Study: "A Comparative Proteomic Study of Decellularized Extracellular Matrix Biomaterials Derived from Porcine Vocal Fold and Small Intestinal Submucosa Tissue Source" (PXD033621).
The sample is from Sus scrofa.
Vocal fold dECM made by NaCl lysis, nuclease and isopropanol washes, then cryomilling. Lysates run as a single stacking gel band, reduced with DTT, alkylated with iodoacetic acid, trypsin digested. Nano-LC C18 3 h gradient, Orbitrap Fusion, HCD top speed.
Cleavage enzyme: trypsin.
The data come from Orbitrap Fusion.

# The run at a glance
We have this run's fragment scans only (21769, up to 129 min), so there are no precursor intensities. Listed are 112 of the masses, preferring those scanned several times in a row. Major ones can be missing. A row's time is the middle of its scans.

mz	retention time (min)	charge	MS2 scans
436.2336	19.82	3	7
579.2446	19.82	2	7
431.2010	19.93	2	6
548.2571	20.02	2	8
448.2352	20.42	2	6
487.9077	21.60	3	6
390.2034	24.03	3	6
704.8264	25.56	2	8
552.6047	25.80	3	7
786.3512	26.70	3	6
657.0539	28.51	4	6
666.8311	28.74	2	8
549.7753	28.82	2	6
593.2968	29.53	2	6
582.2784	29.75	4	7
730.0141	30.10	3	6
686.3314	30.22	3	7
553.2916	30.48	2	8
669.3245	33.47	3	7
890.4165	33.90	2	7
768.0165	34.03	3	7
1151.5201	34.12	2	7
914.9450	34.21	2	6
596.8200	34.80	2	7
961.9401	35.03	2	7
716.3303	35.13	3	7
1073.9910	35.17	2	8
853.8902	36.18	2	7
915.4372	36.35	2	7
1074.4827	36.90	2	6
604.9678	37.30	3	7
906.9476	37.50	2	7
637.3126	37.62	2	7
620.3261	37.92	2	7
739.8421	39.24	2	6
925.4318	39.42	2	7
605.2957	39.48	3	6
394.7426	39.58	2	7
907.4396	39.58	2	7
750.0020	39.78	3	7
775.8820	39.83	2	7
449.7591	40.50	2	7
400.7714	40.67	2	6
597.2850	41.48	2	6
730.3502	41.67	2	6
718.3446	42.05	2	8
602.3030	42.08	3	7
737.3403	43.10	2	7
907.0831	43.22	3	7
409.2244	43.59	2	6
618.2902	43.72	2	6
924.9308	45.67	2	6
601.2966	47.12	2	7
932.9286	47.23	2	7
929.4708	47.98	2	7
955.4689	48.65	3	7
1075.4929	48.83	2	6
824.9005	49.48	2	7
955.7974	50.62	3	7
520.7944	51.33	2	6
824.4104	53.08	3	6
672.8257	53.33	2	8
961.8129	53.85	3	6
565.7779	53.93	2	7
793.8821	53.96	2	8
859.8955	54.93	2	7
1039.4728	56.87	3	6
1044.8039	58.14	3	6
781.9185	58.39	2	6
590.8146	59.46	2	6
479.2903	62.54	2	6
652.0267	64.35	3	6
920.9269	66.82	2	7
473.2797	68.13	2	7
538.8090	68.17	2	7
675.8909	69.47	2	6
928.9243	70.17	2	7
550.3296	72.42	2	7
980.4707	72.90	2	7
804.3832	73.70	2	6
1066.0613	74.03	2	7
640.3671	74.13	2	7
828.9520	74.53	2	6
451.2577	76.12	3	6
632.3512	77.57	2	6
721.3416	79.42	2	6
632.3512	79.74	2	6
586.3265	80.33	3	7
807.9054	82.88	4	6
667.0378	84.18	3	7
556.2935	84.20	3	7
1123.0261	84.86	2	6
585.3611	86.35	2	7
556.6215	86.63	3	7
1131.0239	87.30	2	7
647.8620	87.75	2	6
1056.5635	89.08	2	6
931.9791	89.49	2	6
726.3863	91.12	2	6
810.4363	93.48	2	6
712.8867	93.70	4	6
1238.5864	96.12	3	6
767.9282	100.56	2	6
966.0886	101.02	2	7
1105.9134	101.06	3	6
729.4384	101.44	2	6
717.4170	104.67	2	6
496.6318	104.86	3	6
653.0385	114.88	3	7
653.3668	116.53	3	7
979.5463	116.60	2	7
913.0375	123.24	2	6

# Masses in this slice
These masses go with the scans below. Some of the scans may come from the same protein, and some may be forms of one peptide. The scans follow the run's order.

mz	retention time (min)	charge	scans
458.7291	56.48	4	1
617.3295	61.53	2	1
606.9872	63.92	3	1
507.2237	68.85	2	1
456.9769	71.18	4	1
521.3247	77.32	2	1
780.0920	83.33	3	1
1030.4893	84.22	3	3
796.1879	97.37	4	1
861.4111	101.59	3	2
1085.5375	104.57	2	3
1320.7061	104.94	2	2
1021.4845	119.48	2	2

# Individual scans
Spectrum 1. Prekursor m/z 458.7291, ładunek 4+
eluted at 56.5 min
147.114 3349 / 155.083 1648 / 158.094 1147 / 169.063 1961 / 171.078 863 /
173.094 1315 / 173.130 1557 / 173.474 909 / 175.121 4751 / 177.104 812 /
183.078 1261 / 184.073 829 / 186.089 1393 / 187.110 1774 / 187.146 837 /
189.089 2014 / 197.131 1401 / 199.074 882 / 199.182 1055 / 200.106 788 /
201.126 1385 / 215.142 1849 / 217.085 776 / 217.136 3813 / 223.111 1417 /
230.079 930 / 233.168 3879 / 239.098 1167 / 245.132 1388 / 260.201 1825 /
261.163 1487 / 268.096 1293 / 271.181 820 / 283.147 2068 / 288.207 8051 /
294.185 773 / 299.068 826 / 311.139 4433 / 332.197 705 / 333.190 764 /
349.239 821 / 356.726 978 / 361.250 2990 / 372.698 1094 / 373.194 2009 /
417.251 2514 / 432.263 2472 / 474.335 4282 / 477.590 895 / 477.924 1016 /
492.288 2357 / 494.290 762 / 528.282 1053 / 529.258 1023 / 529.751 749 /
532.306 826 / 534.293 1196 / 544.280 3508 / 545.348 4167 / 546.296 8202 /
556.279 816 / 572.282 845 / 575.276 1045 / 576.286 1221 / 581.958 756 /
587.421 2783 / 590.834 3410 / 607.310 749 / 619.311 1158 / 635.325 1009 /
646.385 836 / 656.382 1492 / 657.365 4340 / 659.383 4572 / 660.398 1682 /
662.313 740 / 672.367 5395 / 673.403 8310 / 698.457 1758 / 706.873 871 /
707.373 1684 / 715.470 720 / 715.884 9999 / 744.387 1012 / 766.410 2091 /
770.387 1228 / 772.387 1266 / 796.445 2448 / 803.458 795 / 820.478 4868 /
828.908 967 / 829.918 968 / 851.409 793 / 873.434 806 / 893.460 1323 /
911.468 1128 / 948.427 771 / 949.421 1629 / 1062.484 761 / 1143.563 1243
First choice: ANDTSYIRDHIEEIR (0.99)
Fragment annotation:
175.121: y1 +R
288.207: y2 +I
417.251: y3 +E
546.296: y4 +E
659.383: y5 +I
796.445: y6 +H
911.468: y7 +D
534.293: y8 2+ +R
590.834: y9 2+ +I
672.367: y10 2+ +Y
715.884: y11 2+ +S
477.590: y11 3+
766.410: y12 2+ +T
186.089: b2 +AN
271.181: y2-NH3
528.282: y4-H2O
893.460: y7-H2O
706.873: y11-H2O 2+
707.373: y11-NH3 2+
169.063: b2-NH3
158.094: a2
477.924: y11 3+ iso1

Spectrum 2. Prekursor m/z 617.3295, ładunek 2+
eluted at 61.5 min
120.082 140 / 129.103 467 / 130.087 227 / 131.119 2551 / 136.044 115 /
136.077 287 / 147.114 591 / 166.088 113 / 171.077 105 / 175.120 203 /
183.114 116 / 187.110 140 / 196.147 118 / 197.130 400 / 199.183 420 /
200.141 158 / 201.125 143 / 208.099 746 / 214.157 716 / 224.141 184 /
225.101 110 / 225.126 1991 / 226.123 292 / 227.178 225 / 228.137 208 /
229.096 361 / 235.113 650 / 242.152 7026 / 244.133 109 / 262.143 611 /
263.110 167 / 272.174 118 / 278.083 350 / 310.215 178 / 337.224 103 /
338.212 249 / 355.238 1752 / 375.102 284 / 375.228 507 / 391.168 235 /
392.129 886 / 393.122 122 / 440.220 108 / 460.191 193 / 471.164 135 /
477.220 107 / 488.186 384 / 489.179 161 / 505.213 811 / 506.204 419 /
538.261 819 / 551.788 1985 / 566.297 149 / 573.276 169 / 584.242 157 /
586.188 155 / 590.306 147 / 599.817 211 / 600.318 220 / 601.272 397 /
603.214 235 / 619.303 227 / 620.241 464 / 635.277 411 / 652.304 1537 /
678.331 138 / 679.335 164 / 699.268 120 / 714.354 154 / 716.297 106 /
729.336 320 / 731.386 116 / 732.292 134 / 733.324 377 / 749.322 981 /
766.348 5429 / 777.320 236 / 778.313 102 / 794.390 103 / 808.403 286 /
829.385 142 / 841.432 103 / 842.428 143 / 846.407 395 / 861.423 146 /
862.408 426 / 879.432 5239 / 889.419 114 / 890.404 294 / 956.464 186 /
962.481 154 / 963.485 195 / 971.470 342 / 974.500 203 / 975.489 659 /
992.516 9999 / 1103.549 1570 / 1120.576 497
First choice: IQLINNM[Dioxidation]LDK (0.90)
Fragment annotation:
147.114: y1 +K
262.143: y2 +D
375.228: y3 +L
538.261: y4 +M[Dioxidation]
652.304: y5 +N
766.348: y6 +N
879.432: y7 +I
440.220: y7 2+
992.516: y8 +L
1120.576: y9 +Q
242.152: b2 +IQ
355.238: b3 +L
129.103: y1-H2O
130.087: y1-NH3
244.133: y2-H2O
635.277: y5-NH3
749.322: y6-NH3
861.423: y7-H2O
862.408: y7-NH3
974.500: y8-H2O
975.489: y8-NH3
1103.549: y9-NH3
551.788: y9-H2O 2+
224.141: b2-H2O
225.126: b2-NH3
337.224: b3-H2O
338.212: b3-NH3
841.432: b7-H2O
214.157: a2
199.183: internal-LI-CO
200.141: internal-IN-CO
227.178: internal-LI
228.137: internal-IN
229.096: internal-NN
278.083: internal-NM[Dioxidation]
391.168: internal-NM[Dioxidation]L
392.129: internal-NNM[Dioxidation]
505.213: internal-INNM[Dioxidation]

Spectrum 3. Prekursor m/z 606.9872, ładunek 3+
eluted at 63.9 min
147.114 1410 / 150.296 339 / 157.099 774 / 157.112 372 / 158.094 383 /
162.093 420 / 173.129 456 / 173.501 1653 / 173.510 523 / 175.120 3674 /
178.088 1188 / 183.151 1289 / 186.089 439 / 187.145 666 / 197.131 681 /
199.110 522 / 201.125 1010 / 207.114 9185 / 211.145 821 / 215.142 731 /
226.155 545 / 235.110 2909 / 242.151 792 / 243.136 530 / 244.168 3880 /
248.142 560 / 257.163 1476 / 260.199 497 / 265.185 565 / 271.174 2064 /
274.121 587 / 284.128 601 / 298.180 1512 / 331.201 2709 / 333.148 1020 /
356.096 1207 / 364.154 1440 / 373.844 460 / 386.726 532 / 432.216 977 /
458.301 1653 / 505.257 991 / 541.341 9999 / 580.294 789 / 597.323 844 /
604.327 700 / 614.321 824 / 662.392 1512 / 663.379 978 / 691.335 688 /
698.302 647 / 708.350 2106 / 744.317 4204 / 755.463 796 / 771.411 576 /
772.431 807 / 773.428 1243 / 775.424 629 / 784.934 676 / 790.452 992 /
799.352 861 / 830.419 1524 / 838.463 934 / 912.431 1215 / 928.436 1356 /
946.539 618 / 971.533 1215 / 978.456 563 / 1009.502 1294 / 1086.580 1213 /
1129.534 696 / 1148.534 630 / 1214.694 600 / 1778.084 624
First choice: SFELQKDESTIPLSPK (0.99)
Fragment annotation:
147.114: y1 +K
244.168: y2 +P
331.201: y3 +S
541.341: y5 +PL
271.174: y5 2+
1086.580: y10
235.110: b2 +SF
364.154: b3 +E
226.155: y2-H2O
157.099: y3-H2O 2+
830.419: b7-H2O
1148.534: b10-NH3
207.114: a2
173.129: internal-LS-CO
183.151: internal-IP-CO
187.145: internal-TI-CO
197.131: internal-TI-H2O
201.125: internal-LS
211.145: internal-IP
215.142: internal-TI
242.151: internal-LQ
243.136: internal-EL
257.163: internal-QK
298.180: internal-PLS

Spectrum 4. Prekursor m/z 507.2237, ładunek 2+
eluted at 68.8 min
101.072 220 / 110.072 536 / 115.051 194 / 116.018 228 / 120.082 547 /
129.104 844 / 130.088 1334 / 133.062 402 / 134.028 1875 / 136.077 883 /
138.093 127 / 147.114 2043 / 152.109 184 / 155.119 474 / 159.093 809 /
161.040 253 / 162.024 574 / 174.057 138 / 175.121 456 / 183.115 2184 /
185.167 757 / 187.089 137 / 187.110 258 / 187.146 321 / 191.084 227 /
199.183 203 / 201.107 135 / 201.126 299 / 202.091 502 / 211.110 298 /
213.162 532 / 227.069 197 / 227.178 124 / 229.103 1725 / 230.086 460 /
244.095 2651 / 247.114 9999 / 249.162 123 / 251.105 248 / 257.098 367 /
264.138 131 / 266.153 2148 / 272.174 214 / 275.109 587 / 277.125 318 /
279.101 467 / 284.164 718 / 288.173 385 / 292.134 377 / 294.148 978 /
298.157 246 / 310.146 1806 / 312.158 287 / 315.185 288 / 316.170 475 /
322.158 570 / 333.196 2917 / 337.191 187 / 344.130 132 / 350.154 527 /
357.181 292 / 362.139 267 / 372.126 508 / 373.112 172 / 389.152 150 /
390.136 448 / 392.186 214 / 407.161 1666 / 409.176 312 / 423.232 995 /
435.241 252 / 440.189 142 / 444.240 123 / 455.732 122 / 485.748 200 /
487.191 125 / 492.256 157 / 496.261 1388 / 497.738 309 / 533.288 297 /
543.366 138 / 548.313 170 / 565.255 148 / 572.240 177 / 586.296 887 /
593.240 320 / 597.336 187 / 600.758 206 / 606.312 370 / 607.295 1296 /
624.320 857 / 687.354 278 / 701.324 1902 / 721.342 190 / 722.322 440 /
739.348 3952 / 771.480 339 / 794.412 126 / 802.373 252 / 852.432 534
First choice: C[Carboxymethyl]LDQYWK (0.99)
Fragment annotation:
147.114: y1 +K
333.196: y2 +W
496.261: y3 +Y
624.320: y4 +Q
739.348: y5 +D
852.432: y6 +L
275.109: b2 +C[Carboxymethyl]L
390.136: b3 +D
129.104: y1-H2O
130.088: y1-NH3
315.185: y2-H2O
316.170: y2-NH3
606.312: y4-H2O
607.295: y4-NH3
721.342: y5-H2O
722.322: y5-NH3
257.098: b2-H2O
372.126: b3-H2O
134.028: a1
247.114: a2
362.139: a3
244.095: internal-DQ
264.138: internal-QY-CO
292.134: internal-QY
322.158: internal-YW-CO
350.154: internal-YW
357.181: internal-LDQ
407.161: internal-DQY
593.240: internal-DQYW
101.072: Q immonium
136.077: Y immonium
159.093: W immonium

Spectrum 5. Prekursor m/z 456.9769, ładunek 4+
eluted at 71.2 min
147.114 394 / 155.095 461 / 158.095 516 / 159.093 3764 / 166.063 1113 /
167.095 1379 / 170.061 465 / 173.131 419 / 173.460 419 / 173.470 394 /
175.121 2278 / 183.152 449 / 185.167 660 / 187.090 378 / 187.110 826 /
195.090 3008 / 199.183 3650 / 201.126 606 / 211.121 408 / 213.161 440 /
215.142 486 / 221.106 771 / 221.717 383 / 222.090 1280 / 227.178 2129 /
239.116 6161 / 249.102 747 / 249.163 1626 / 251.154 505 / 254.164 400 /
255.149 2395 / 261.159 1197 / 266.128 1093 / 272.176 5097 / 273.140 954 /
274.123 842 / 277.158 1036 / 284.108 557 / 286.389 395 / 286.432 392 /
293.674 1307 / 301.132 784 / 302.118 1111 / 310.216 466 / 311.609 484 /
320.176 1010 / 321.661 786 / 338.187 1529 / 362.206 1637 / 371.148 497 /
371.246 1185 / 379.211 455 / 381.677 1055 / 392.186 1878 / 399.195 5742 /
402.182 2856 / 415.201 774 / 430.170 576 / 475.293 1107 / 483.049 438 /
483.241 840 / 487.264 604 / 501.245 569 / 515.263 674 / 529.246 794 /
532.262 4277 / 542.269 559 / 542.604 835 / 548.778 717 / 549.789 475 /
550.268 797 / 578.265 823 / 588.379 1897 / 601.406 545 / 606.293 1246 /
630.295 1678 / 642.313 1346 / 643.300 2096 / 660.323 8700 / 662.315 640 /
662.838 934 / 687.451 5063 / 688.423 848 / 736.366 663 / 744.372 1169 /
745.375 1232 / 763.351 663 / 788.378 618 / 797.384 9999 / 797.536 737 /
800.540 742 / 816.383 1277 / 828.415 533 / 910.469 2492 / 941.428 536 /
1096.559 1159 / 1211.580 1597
First choice: VTHYLDWIHQC[Carboxymethyl]VPR (0.99)
Fragment annotation:
175.121: y1 +R
272.176: y2 +P
371.246: y3 +V
532.262: y4 +C[Carboxymethyl]
660.323: y5 +Q
797.384: y6 +H
399.195: y6 2+
910.469: y7 +I
1096.559: y8 +W
548.778: y8 2+
1211.580: y9 +D
606.293: y9 2+
662.838: y10 2+ +L
744.372: y11 2+ +Y
542.269: y12 3+ +H
201.126: b2 +VT
338.187: b3 +H
158.095: y1-NH3
254.164: y2-H2O
255.149: y2-NH3
643.300: y5-NH3
320.176: b3-H2O
483.241: b4-H2O
173.131: a2
211.121: internal-TH-CO
221.106: internal-TH-H2O
239.116: internal-TH
249.163: internal-YL-CO
251.154: internal-IH
266.128: internal-HQ
273.140: internal-HY-CO
274.123: internal-DW-CO
277.158: internal-YL
301.132: internal-HY
302.118: internal-DW
392.186: internal-YLD
402.182: internal-THY
415.201: internal-LDW
529.246: internal-HYLD
159.093: W immonium
542.604: y12 3+ iso1

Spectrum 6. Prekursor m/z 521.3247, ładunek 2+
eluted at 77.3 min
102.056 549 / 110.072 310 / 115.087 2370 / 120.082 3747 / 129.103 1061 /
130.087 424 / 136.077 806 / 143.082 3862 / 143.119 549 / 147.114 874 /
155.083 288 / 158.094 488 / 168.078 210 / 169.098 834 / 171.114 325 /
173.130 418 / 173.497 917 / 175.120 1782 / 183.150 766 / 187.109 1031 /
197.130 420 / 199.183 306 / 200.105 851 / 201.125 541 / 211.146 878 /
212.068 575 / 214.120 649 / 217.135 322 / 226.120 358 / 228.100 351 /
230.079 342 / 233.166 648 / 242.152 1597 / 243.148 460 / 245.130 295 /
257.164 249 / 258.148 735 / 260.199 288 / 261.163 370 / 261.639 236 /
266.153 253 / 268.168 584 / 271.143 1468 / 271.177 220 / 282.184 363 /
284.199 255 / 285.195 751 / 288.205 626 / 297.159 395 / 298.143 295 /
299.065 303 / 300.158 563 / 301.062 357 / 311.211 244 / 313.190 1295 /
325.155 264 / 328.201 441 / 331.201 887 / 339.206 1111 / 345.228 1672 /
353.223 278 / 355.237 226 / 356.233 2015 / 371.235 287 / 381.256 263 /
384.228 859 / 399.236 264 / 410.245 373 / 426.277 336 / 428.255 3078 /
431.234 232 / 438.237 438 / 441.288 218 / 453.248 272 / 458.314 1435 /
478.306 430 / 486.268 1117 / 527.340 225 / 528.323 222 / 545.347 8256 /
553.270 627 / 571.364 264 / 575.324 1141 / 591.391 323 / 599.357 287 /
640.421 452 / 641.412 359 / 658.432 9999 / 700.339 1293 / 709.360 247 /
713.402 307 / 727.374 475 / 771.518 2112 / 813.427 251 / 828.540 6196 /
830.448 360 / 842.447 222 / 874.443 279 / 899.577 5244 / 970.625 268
First choice: AAAGLLSIGLR (0.99)
Fragment annotation:
175.120: y1 +R
288.205: y2 +L
345.228: y3 +G
458.314: y4 +I
545.347: y5 +S
658.432: y6 +L
771.518: y7 +L
828.540: y8 +G
899.577: y9 +A
143.082: b2 +AA
214.120: b3 +A
271.143: b4 +G
384.228: b5 +L
158.094: y1-NH3
271.177: y2-NH3
328.201: y3-NH3
441.288: y4-NH3
527.340: y5-H2O
528.323: y5-NH3
640.421: y6-H2O
641.412: y6-NH3
115.087: a2
243.148: a4
356.233: a5
143.119: internal-GL-CO
171.114: internal-GL
173.130: internal-LS-CO
200.105: internal-AAG
201.125: internal-LS
242.152: internal-AGL
258.148: internal-SIG
284.199: internal-GLL
313.190: internal-AAGL
355.237: internal-AGLL
371.235: internal-GLLS

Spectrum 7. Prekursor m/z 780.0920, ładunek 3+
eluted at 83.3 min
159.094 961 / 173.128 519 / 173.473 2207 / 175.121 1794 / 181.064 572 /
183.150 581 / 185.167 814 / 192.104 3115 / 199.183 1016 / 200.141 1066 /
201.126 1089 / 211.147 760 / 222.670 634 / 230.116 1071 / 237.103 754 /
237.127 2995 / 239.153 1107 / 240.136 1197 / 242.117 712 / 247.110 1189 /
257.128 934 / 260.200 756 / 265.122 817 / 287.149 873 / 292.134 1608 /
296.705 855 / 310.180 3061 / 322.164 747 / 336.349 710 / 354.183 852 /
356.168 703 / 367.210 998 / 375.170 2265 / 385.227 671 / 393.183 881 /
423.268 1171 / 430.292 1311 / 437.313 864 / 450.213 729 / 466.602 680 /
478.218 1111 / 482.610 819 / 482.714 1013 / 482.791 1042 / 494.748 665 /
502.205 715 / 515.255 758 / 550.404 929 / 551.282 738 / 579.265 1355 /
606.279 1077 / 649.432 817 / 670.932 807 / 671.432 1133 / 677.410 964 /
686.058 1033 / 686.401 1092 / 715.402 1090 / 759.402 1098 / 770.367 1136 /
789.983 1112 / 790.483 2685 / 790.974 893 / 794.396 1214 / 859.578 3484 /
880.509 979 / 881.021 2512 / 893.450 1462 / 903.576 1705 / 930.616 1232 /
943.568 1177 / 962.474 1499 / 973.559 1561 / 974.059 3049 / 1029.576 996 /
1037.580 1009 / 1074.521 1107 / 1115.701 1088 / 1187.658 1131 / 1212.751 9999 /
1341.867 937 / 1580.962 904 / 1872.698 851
First choice: YTQWYQQKPGQAPLLLIYK (0.99)
Fragment annotation:
310.180: y2 +YK
423.268: y3 +I
649.432: y5 +LL
859.578: y7 +PL
430.292: y7 2+
930.616: y8 +A
1115.701: y10 +GQ
1212.751: y11 +P
670.932: y12 2+ +K
880.509: y15 2+ +YQQ
973.559: y16 2+ +W
1037.580: y17 2+ +Q
265.122: b2 +YT
393.183: b3 +Q
579.265: b4 +W
790.483: y14-NH3 2+
247.110: b2-H2O
375.170: b3-H2O
893.450: b15-NH3 2+
237.127: a2
257.128: internal-GQA
354.183: internal-PGQA
385.227: internal-QQK
478.218: internal-QWY
550.404: internal-PLLLI
606.279: internal-QWYQ
159.094: W immonium
671.432: y12 2+ iso1
974.059: y16 2+ iso1

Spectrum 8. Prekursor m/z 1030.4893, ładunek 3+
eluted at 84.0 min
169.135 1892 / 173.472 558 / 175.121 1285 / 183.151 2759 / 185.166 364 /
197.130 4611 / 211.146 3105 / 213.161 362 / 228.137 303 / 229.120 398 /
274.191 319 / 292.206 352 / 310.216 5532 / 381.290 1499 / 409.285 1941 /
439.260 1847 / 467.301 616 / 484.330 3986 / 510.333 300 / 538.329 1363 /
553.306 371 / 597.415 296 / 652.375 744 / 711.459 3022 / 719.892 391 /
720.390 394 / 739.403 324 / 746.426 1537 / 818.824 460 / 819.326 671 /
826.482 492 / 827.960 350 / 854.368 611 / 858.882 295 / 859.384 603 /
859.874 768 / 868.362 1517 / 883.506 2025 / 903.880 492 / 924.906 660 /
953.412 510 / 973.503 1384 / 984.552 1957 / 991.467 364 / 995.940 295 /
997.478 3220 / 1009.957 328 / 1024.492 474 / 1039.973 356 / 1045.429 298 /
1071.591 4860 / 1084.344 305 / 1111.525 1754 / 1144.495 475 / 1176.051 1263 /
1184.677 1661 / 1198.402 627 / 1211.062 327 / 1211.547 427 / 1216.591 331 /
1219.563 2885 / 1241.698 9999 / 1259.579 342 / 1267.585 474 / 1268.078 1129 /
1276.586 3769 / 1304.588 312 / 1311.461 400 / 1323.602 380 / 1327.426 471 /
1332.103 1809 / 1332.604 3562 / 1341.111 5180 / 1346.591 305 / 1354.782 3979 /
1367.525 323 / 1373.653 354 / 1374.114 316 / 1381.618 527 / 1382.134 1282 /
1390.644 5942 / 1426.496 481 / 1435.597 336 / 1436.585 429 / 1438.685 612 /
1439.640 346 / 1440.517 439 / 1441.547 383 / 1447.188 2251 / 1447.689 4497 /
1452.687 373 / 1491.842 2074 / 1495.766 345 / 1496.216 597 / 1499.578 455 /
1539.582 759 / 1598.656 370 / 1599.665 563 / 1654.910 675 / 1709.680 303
First choice: VPIVENSEC[Carboxymethyl]DM[Dioxidation]QYHLGLSTGDNIPIVR (0.85)
Fragment annotation:
175.121: y1 +R
274.191: y2 +V
484.330: y4 +PI
597.415: y5 +I
711.459: y6 +N
826.482: y7 +D
883.506: y8 +G
984.552: y9 +T
1071.591: y10 +S
1184.677: y11 +L
1241.698: y12 +G
1354.782: y13 +L
1491.842: y14 +H
746.426: y14 2+
1654.910: y15 +Y
827.960: y15 2+
973.503: y17 2+ +M[Dioxidation]Q
1111.525: y19 2+ +C[Carboxymethyl]D
1176.051: y20 2+ +E
1219.563: y21 2+ +S
1276.586: y22 2+ +N
1341.111: y23 2+ +E
1390.644: y24 2+ +V
1447.188: y25 2+ +I
997.478: y26 3+ +P
197.130: b2 +VP
310.216: b3 +I
409.285: b4 +V
538.329: b5 +E
652.375: b6 +N
739.403: b7 +S
1144.495: b10 +EC[Carboxymethyl]D
1435.597: b12 +M[Dioxidation]Q
1598.656: b13 +Y
868.362: b14 2+ +H
924.906: b15 2+ +L
953.412: b16 2+ +G
1009.957: b17 2+ +L
467.301: y4-NH3
1211.062: y21-NH3 2+
1267.585: y22-H2O 2+
1268.078: y22-NH3 2+
1332.103: y23-H2O 2+
1332.604: y23-NH3 2+
1382.134: y24-NH3 2+
1438.685: y25-NH3 2+
292.206: b3-H2O
169.135: a2
381.290: a4
510.333: a5
1024.492: prec-H2O 3+
183.151: internal-PI-CO
185.166: internal-IV-CO
211.146: internal-PI
213.161: internal-IV
228.137: internal-NI
229.120: internal-VE
439.260: internal-PIVE
553.306: internal-PIVEN
1447.689: y25 2+ iso1
1599.665: b13 iso1

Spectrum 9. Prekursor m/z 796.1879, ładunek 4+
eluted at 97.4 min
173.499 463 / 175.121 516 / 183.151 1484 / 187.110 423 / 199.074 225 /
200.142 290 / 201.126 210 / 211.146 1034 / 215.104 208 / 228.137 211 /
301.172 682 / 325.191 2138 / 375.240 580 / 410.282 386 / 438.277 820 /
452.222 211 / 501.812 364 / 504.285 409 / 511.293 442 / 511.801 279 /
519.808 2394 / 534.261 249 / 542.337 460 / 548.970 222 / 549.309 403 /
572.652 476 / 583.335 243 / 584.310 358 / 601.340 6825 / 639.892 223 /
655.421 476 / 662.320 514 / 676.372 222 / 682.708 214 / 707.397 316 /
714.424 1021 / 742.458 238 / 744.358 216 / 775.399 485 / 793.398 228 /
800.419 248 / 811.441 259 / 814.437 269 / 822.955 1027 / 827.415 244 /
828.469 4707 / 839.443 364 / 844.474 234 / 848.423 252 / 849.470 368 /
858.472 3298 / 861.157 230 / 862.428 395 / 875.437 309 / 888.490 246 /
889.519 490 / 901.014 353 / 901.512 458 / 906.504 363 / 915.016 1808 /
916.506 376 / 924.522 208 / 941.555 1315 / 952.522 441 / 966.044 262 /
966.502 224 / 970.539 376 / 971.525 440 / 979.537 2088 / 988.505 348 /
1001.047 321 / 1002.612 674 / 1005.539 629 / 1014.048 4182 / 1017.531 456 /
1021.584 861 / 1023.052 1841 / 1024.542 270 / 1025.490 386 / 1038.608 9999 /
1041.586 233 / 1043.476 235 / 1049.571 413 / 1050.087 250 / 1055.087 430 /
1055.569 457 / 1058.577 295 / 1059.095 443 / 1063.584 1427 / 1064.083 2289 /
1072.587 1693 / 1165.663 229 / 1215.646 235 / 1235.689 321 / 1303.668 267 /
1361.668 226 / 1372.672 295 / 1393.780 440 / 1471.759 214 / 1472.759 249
First choice: K[Carboxymethyl]LNKLSFLYLDHNALESVPLNLPESLR (0.70)
Fragment annotation:
175.121: y1 +R
375.240: y3 +SL
504.285: y4 +E
601.340: y5 +P
301.172: y5 2+
714.424: y6 +L
828.469: y7 +N
941.555: y8 +L
1038.608: y9 +P
519.808: y9 2+
542.337: b4
655.421: b5 +L
742.458: b6 +S
889.519: b7 +F
1002.612: b8 +L
501.812: b8 2+
639.892: b10 2+ +YL
1393.780: b11 +D
822.955: b13 2+ +HN
548.970: b13 3+
858.472: b14 2+ +A
572.652: b14 3+
915.016: b15 2+ +L
979.537: b16 2+ +E
1023.052: b17 2+ +S
1072.587: b18 2+ +V
861.157: b22 3+
584.310: y5-NH3
811.441: y7-NH3
924.522: y8-NH3
1021.584: y9-NH3
511.293: y9-NH3 2+
814.437: b13-NH3 2+
849.470: b14-H2O 2+
906.504: b15-NH3 2+
970.539: b16-H2O 2+
1014.048: b17-H2O 2+
1063.584: b18-H2O 2+
1064.083: b18-NH3 2+
183.151: internal-PL-CO
187.110: internal-SV
200.142: internal-LN-CO
201.126: internal-LS
211.146: internal-PL
228.137: internal-LN
325.191: internal-PLN
438.277: internal-PLNL
549.309: b13 3+ iso1

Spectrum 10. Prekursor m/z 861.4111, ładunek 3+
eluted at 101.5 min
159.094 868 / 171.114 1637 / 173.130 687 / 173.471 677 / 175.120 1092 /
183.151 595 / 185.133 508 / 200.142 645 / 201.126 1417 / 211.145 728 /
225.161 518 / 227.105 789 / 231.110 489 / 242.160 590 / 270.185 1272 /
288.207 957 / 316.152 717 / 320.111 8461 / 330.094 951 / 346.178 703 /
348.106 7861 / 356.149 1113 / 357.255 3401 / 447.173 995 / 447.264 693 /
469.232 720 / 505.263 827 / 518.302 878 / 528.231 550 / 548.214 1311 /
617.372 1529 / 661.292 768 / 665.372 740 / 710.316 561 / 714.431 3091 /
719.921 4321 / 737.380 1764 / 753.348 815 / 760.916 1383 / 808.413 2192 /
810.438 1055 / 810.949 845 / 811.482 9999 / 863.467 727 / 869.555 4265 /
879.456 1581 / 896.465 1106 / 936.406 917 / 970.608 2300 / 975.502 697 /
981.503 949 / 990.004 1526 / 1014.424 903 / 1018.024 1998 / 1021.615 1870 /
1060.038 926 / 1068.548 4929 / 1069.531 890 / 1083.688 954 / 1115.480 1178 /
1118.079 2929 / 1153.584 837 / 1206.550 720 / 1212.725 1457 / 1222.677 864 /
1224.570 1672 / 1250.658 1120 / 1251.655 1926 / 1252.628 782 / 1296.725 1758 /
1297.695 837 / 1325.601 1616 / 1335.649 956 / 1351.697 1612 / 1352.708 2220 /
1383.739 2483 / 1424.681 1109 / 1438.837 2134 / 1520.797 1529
First choice: C[Carboxymethyl]WVTGWGDVHSGW[Dioxidation]PLPPPYPLK (0.85)
Fragment annotation:
357.255: y3 +PLK
617.372: y5 +PY
714.431: y6 +P
811.482: y7 +P
1021.615: y9 +PL
1296.725: y11 +GW[Dioxidation]
1383.739: y12 +S
1520.797: y13 +H
760.916: y13 2+
810.438: y14 2+ +V
896.465: y16 2+ +GD
1018.024: y18 2+ +GW
1068.548: y19 2+ +T
1118.079: y20 2+ +V
348.106: b2 +C[Carboxymethyl]W
447.173: b3 +V
548.214: b4 +T
1222.677: y10-NH3
1060.038: y19-NH3 2+
330.094: b2-H2O
320.111: a2
173.130: internal-VT-CO
183.151: internal-PL-CO
201.126: internal-VT
211.145: internal-PL
665.372: internal-PLPPPY
159.094: W immonium

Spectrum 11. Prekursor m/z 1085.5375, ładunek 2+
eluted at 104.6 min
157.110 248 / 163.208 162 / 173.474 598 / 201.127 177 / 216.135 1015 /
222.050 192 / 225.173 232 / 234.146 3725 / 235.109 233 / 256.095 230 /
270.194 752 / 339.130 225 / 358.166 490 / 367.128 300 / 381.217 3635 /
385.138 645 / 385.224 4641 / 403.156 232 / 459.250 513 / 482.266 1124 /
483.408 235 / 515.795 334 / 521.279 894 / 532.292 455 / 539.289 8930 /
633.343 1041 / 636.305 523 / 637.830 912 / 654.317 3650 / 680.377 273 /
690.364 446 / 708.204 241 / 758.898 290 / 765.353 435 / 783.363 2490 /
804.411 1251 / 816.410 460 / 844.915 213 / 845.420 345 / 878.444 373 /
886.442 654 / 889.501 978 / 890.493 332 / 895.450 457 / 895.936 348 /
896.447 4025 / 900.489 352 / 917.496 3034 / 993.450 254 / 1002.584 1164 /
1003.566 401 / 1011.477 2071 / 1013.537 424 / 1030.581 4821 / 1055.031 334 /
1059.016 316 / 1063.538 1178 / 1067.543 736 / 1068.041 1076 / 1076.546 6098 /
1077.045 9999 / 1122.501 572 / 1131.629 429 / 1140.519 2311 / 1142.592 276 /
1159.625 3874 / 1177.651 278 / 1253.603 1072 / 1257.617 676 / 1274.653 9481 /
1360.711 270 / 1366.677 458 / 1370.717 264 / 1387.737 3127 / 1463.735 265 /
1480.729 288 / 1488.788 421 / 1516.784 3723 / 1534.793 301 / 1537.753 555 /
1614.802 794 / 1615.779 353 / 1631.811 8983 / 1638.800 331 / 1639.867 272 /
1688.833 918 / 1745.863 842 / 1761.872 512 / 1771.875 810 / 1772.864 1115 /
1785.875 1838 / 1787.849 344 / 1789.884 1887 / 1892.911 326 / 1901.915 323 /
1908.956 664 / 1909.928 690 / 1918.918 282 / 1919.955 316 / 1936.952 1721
First choice: RLDFTGNLIEDIEDGTFSK (0.99)
Fragment annotation:
234.146: y2 +SK
381.217: y3 +F
482.266: y4 +T
539.289: y5 +G
654.317: y6 +D
783.363: y7 +E
896.447: y8 +I
1011.477: y9 +D
1140.519: y10 +E
1253.603: y11 +I
1480.729: y13 +NL
1537.753: y14 +G
1638.800: y15 +T
1785.875: y16 +F
270.194: b2 +RL
385.224: b3 +D
532.292: b4 +F
633.343: b5 +T
690.364: b6 +G
804.411: b7 +N
917.496: b8 +L
1030.581: b9 +I
515.795: b9 2+
1159.625: b10 +E
1274.653: b11 +D
637.830: b11 2+
1387.737: b12 +I
1516.784: b13 +E
758.898: b13 2+
1631.811: b14 +D
816.410: b14 2+
1688.833: b15 +G
844.915: b15 2+
1789.884: b16 +T
895.450: b16 2+
1936.952: b17 +F
216.135: y2-H2O
521.279: y5-H2O
636.305: y6-H2O
765.353: y7-H2O
878.444: y8-H2O
1122.501: y10-H2O
1142.592: b10-NH3
1257.617: b11-NH3
1370.717: b12-NH3
1771.875: b16-H2O
1772.864: b16-NH3
886.442: b16-H2O 2+
889.501: a8
1002.584: a9
1131.629: a10
1488.788: a13
1908.956: a17
1076.546: prec-H2O 2+
1077.045: prec-NH3 2+
235.109: internal-FS
358.166: internal-IED
845.420: b15 2+ iso1

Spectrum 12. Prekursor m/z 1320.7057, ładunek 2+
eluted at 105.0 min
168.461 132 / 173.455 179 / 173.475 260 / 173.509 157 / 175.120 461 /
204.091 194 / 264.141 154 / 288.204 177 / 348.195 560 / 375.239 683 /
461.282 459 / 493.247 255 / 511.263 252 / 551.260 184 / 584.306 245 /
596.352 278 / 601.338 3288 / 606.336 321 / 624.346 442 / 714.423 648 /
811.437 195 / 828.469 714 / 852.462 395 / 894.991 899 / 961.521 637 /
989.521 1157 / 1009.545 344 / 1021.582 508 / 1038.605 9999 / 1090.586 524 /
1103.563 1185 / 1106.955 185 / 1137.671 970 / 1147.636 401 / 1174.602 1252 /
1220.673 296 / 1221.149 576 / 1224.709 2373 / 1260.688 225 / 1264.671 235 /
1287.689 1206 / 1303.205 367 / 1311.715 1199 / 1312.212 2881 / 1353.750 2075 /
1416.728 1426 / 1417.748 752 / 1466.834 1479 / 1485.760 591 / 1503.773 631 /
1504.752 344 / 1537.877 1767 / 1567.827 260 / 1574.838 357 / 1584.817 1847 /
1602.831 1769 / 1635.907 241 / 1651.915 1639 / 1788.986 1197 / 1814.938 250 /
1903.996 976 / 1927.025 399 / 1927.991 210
First choice: LSFLYLDHNALESVPLNLPESLR (0.99)
Fragment annotation:
175.120: y1 +R
288.204: y2 +L
375.239: y3 +S
601.338: y5 +PE
714.423: y6 +L
828.469: y7 +N
1038.605: y9 +PL
1137.671: y10 +V
1224.709: y11 +S
1353.750: y12 +E
1466.834: y13 +L
1537.877: y14 +A
1651.915: y15 +N
1788.986: y16 +H
894.991: y16 2+
1903.996: y17 +D
1090.586: y19 2+ +YL
1220.673: y21 2+ +FL
348.195: b3 +LSF
461.282: b4 +L
624.346: b5 +Y
852.462: b7 +LD
989.521: b8 +H
1103.563: b9 +N
1174.602: b10 +A
1287.689: b11 +L
1416.728: b12 +E
1503.773: b13 +S
1602.831: b14 +V
1927.025: b17 +PLN
584.306: y5-NH3
811.437: y7-NH3
1021.582: y9-NH3
606.336: b5-H2O
1485.760: b13-H2O
1584.817: b14-H2O
596.352: a5
961.521: a8
1574.838: a14
1311.715: prec-H2O 2+
1312.212: prec-NH3 2+
511.263: internal-SFLY

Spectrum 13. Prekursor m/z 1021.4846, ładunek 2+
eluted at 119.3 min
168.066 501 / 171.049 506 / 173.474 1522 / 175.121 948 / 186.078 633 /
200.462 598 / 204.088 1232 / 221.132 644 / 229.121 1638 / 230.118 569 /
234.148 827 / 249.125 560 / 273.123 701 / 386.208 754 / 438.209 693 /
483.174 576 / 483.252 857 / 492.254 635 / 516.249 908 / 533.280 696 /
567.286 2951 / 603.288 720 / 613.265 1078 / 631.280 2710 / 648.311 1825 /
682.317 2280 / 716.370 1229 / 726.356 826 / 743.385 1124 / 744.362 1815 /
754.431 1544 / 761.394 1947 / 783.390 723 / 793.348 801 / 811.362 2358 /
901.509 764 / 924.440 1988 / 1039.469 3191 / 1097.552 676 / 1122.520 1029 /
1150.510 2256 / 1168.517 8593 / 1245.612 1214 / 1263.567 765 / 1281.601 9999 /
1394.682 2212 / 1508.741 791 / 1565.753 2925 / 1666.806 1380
First choice: LDFTGNLIEDIEDGT[Formyl]FSK (0.70); else LDFTGNLIEDIEDGTFS[Formyl]K (0.15)
Fragment annotation (first sequence):
234.148: y2 +SK
567.286: y5 +GT[Formyl]F
682.317: y6 +D
811.362: y7 +E
924.440: y8 +I
1039.469: y9 +D
1168.517: y10 +E
1281.601: y11 +I
1394.682: y12 +L
1508.741: y13 +N
1565.753: y14 +G
783.390: y14 2+
1666.806: y15 +T
229.121: b2 +LD
648.311: b6
761.394: b7 +L
492.254: y4-H2O
793.348: y7-H2O
1150.510: y10-H2O
1263.567: y11-H2O
516.249: b5-H2O
631.280: b6-NH3
743.385: b7-H2O
744.362: b7-NH3
221.132: internal-FT-CO
249.125: internal-FT
273.123: internal-TGN
386.208: internal-TGNL

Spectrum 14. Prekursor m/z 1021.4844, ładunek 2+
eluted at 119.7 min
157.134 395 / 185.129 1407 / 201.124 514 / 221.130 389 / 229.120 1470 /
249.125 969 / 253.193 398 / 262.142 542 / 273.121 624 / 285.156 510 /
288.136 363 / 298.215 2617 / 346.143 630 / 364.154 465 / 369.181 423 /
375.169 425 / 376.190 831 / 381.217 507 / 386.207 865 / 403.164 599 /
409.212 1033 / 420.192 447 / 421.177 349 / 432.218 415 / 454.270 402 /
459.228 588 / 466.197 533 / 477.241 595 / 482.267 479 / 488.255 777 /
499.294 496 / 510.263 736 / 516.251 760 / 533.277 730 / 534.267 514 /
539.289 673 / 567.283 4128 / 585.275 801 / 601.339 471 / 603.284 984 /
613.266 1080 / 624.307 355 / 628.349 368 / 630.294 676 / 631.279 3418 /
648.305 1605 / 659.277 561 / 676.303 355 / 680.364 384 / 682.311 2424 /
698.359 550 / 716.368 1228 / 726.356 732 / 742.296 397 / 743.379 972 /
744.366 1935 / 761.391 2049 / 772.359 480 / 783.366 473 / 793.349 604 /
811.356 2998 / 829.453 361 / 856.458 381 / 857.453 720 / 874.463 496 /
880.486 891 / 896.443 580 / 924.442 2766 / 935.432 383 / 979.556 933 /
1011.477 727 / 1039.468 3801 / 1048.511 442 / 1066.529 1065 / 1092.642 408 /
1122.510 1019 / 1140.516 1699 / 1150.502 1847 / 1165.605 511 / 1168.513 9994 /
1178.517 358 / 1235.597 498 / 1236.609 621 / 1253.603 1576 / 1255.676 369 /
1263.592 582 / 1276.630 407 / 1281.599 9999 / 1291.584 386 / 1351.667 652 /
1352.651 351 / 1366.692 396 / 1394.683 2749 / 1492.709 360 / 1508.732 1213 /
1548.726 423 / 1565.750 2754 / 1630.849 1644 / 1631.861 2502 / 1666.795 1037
First choice: LDFTGNLIEDIEDGTFS[Formyl]K (0.90)
Fragment annotation:
262.142: y2 +S[Formyl]K
409.212: y3 +F
510.263: y4 +T
567.283: y5 +G
682.311: y6 +D
811.356: y7 +E
924.442: y8 +I
1039.468: y9 +D
1168.513: y10 +E
1281.599: y11 +I
1394.683: y12 +L
1508.732: y13 +N
1565.750: y14 +G
1666.795: y15 +T
229.120: b2 +LD
376.190: b3 +F
477.241: b4 +T
648.305: b6 +GN
761.391: b7 +L
793.349: y7-H2O
1150.502: y10-H2O
1263.592: y11-H2O
1548.726: y14-NH3
459.228: b4-H2O
516.251: b5-H2O
630.294: b6-H2O
631.279: b6-NH3
743.379: b7-H2O
744.366: b7-NH3
856.458: b8-H2O
857.453: b8-NH3
201.124: a2
221.130: internal-FT-CO
249.125: internal-FT
273.121: internal-TGN
285.156: internal-GNL
346.143: internal-DFT-H2O
364.154: internal-DFT
386.207: internal-TGNL
420.192: internal-FTGN
421.177: internal-DFTG

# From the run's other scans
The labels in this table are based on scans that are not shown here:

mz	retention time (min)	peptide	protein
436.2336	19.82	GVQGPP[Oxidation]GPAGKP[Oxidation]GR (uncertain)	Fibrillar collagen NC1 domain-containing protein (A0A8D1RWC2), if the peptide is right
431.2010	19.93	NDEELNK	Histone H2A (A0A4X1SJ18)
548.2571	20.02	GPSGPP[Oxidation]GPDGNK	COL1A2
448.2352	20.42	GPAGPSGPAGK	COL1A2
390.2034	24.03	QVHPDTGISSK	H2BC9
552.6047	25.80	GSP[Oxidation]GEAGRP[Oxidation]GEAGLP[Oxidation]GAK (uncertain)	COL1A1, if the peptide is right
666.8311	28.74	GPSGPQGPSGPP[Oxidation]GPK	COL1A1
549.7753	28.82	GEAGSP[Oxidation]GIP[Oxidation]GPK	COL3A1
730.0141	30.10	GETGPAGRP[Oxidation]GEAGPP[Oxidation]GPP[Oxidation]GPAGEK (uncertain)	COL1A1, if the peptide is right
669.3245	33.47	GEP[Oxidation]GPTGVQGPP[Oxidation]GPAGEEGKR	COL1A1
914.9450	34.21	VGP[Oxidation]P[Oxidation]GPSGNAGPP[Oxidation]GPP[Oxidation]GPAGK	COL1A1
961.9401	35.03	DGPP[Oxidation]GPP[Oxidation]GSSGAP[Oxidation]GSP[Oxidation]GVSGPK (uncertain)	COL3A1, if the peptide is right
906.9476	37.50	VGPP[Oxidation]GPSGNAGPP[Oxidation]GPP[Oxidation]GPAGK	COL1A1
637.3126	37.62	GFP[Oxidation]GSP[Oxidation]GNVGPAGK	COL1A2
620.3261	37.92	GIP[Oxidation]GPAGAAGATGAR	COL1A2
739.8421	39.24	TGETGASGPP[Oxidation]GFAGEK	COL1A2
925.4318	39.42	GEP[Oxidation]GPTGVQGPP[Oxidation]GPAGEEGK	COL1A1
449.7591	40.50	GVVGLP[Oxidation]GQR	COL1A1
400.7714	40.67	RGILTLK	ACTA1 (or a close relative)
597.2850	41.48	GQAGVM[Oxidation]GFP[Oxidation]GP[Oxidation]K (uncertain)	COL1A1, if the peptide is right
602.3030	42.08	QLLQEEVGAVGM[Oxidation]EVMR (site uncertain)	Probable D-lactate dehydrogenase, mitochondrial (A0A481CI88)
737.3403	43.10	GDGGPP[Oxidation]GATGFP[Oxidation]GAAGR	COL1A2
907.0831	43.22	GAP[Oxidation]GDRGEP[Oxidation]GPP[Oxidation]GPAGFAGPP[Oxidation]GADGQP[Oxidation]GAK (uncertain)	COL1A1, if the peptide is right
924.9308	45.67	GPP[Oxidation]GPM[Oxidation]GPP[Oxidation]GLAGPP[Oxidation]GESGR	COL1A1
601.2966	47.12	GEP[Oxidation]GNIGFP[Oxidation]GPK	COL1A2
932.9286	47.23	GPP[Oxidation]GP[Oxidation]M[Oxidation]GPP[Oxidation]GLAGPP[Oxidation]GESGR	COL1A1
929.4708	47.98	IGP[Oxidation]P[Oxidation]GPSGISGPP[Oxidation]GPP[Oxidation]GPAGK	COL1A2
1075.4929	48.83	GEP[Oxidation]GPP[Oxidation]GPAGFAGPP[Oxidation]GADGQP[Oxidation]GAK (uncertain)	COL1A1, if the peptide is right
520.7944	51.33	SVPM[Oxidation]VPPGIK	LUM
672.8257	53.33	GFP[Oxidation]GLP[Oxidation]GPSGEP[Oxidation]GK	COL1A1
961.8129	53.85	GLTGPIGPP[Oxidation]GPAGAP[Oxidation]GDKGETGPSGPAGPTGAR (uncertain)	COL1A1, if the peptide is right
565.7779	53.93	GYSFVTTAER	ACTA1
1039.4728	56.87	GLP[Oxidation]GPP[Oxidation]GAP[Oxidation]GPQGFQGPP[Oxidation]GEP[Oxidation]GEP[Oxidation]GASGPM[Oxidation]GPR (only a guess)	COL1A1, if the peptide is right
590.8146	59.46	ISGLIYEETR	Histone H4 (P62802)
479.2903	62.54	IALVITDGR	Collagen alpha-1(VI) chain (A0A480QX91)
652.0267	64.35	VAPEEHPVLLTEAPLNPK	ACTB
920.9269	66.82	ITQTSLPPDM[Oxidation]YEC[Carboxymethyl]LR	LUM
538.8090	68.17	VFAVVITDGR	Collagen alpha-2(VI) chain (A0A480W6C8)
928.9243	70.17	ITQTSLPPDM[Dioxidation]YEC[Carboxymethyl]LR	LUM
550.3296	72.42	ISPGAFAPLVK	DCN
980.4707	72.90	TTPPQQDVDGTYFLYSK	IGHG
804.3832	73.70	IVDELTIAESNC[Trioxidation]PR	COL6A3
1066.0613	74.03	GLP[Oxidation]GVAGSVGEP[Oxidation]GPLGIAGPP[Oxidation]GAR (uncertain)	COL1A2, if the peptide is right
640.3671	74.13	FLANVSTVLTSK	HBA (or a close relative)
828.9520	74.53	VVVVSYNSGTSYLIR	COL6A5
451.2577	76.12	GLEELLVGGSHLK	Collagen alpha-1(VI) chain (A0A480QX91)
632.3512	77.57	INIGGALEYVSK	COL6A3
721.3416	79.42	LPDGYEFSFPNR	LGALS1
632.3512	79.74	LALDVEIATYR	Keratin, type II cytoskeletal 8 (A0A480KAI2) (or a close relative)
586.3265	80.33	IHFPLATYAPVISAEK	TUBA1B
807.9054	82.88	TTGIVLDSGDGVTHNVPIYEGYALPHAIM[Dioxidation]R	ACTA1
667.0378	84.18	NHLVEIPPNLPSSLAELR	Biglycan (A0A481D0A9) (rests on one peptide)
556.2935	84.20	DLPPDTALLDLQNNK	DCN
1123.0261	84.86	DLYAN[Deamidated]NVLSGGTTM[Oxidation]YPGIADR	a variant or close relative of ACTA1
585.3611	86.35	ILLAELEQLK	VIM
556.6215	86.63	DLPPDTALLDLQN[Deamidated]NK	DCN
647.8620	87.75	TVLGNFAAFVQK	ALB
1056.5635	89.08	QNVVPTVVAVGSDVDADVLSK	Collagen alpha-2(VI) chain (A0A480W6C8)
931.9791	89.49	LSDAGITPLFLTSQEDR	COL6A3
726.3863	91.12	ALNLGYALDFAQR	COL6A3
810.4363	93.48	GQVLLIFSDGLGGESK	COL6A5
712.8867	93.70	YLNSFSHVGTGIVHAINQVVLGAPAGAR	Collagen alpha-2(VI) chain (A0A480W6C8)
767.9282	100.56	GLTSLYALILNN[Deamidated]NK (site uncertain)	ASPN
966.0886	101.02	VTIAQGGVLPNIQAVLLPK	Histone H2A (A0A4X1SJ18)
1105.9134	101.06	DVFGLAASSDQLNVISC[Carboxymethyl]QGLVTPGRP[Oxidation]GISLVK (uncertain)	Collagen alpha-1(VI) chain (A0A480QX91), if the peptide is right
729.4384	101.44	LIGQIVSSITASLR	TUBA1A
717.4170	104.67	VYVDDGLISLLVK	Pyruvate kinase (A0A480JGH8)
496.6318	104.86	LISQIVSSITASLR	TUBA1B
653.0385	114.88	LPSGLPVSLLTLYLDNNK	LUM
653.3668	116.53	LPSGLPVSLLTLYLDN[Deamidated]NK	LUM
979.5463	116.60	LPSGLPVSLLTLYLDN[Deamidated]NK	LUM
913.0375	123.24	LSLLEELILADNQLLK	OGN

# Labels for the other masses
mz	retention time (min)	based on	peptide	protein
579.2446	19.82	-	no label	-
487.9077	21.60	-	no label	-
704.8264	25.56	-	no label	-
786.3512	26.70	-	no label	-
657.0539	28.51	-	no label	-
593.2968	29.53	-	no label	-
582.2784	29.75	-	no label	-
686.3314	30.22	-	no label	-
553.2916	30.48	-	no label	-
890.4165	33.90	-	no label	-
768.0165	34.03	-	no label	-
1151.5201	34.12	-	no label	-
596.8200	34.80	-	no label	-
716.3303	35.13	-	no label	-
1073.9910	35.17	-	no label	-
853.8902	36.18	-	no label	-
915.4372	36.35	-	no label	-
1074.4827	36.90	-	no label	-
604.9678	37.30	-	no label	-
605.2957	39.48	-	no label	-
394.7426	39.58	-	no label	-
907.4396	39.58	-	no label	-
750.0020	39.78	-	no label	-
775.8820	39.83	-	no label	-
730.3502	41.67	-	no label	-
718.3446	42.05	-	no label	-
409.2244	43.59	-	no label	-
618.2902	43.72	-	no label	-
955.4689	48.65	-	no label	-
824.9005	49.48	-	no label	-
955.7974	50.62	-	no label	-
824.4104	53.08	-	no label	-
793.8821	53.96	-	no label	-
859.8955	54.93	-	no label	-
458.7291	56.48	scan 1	ANDTSYIRDHIEEIR	OGN
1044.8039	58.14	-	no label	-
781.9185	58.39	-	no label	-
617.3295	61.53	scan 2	IQLINNM[Dioxidation]LDK	PGK1
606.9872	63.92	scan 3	SFELQKDESTIPLSPK	OGN
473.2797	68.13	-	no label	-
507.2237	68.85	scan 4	C[Carboxymethyl]LDQYWK	MCT7
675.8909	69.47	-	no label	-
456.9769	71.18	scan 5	VTHYLDWIHQC[Carboxymethyl]VPR	a variant or close relative of MCT7
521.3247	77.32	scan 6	AAAGLLSIGLR	ACSF2
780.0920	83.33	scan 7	YTQWYQQKPGQAPLLLIYK	Ig-like domain-containing protein (A0A8D0UM07)
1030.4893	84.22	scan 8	VPIVENSEC[Carboxymethyl]DM[Dioxidation]QYHLGLSTGDNIPIVR	MCT7
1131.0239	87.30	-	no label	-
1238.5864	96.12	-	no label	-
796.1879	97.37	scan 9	K[Carboxymethyl]LNKLSFLYLDHNALESVPLNLPESLR (uncertain)	OGN, if the peptide is right
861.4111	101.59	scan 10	C[Carboxymethyl]WVTGWGDVHSGW[Dioxidation]PLPPPYPLK	MCT7
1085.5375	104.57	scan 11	RLDFTGNLIEDIEDGTFSK	OGN
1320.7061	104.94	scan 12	LSFLYLDHNALESVPLNLPESLR	OGN
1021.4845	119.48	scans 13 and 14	LDFTGNLIEDIEDGTFS[Formyl]K	OGN

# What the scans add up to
- Scans 1, 3, 11, 12, 13 and 14: 5 peptides of Mimecan (OGN, A0A8D0X3E2). These scans cover residues 70-85, 147-165, 215-237 and 257-271 of its 298 residues. Scan 9 may belong here too.
- Scans 4, 5, 8 and 10: 4 peptides of Tryptase (MCT7, Q9N2D1) or of its close relatives.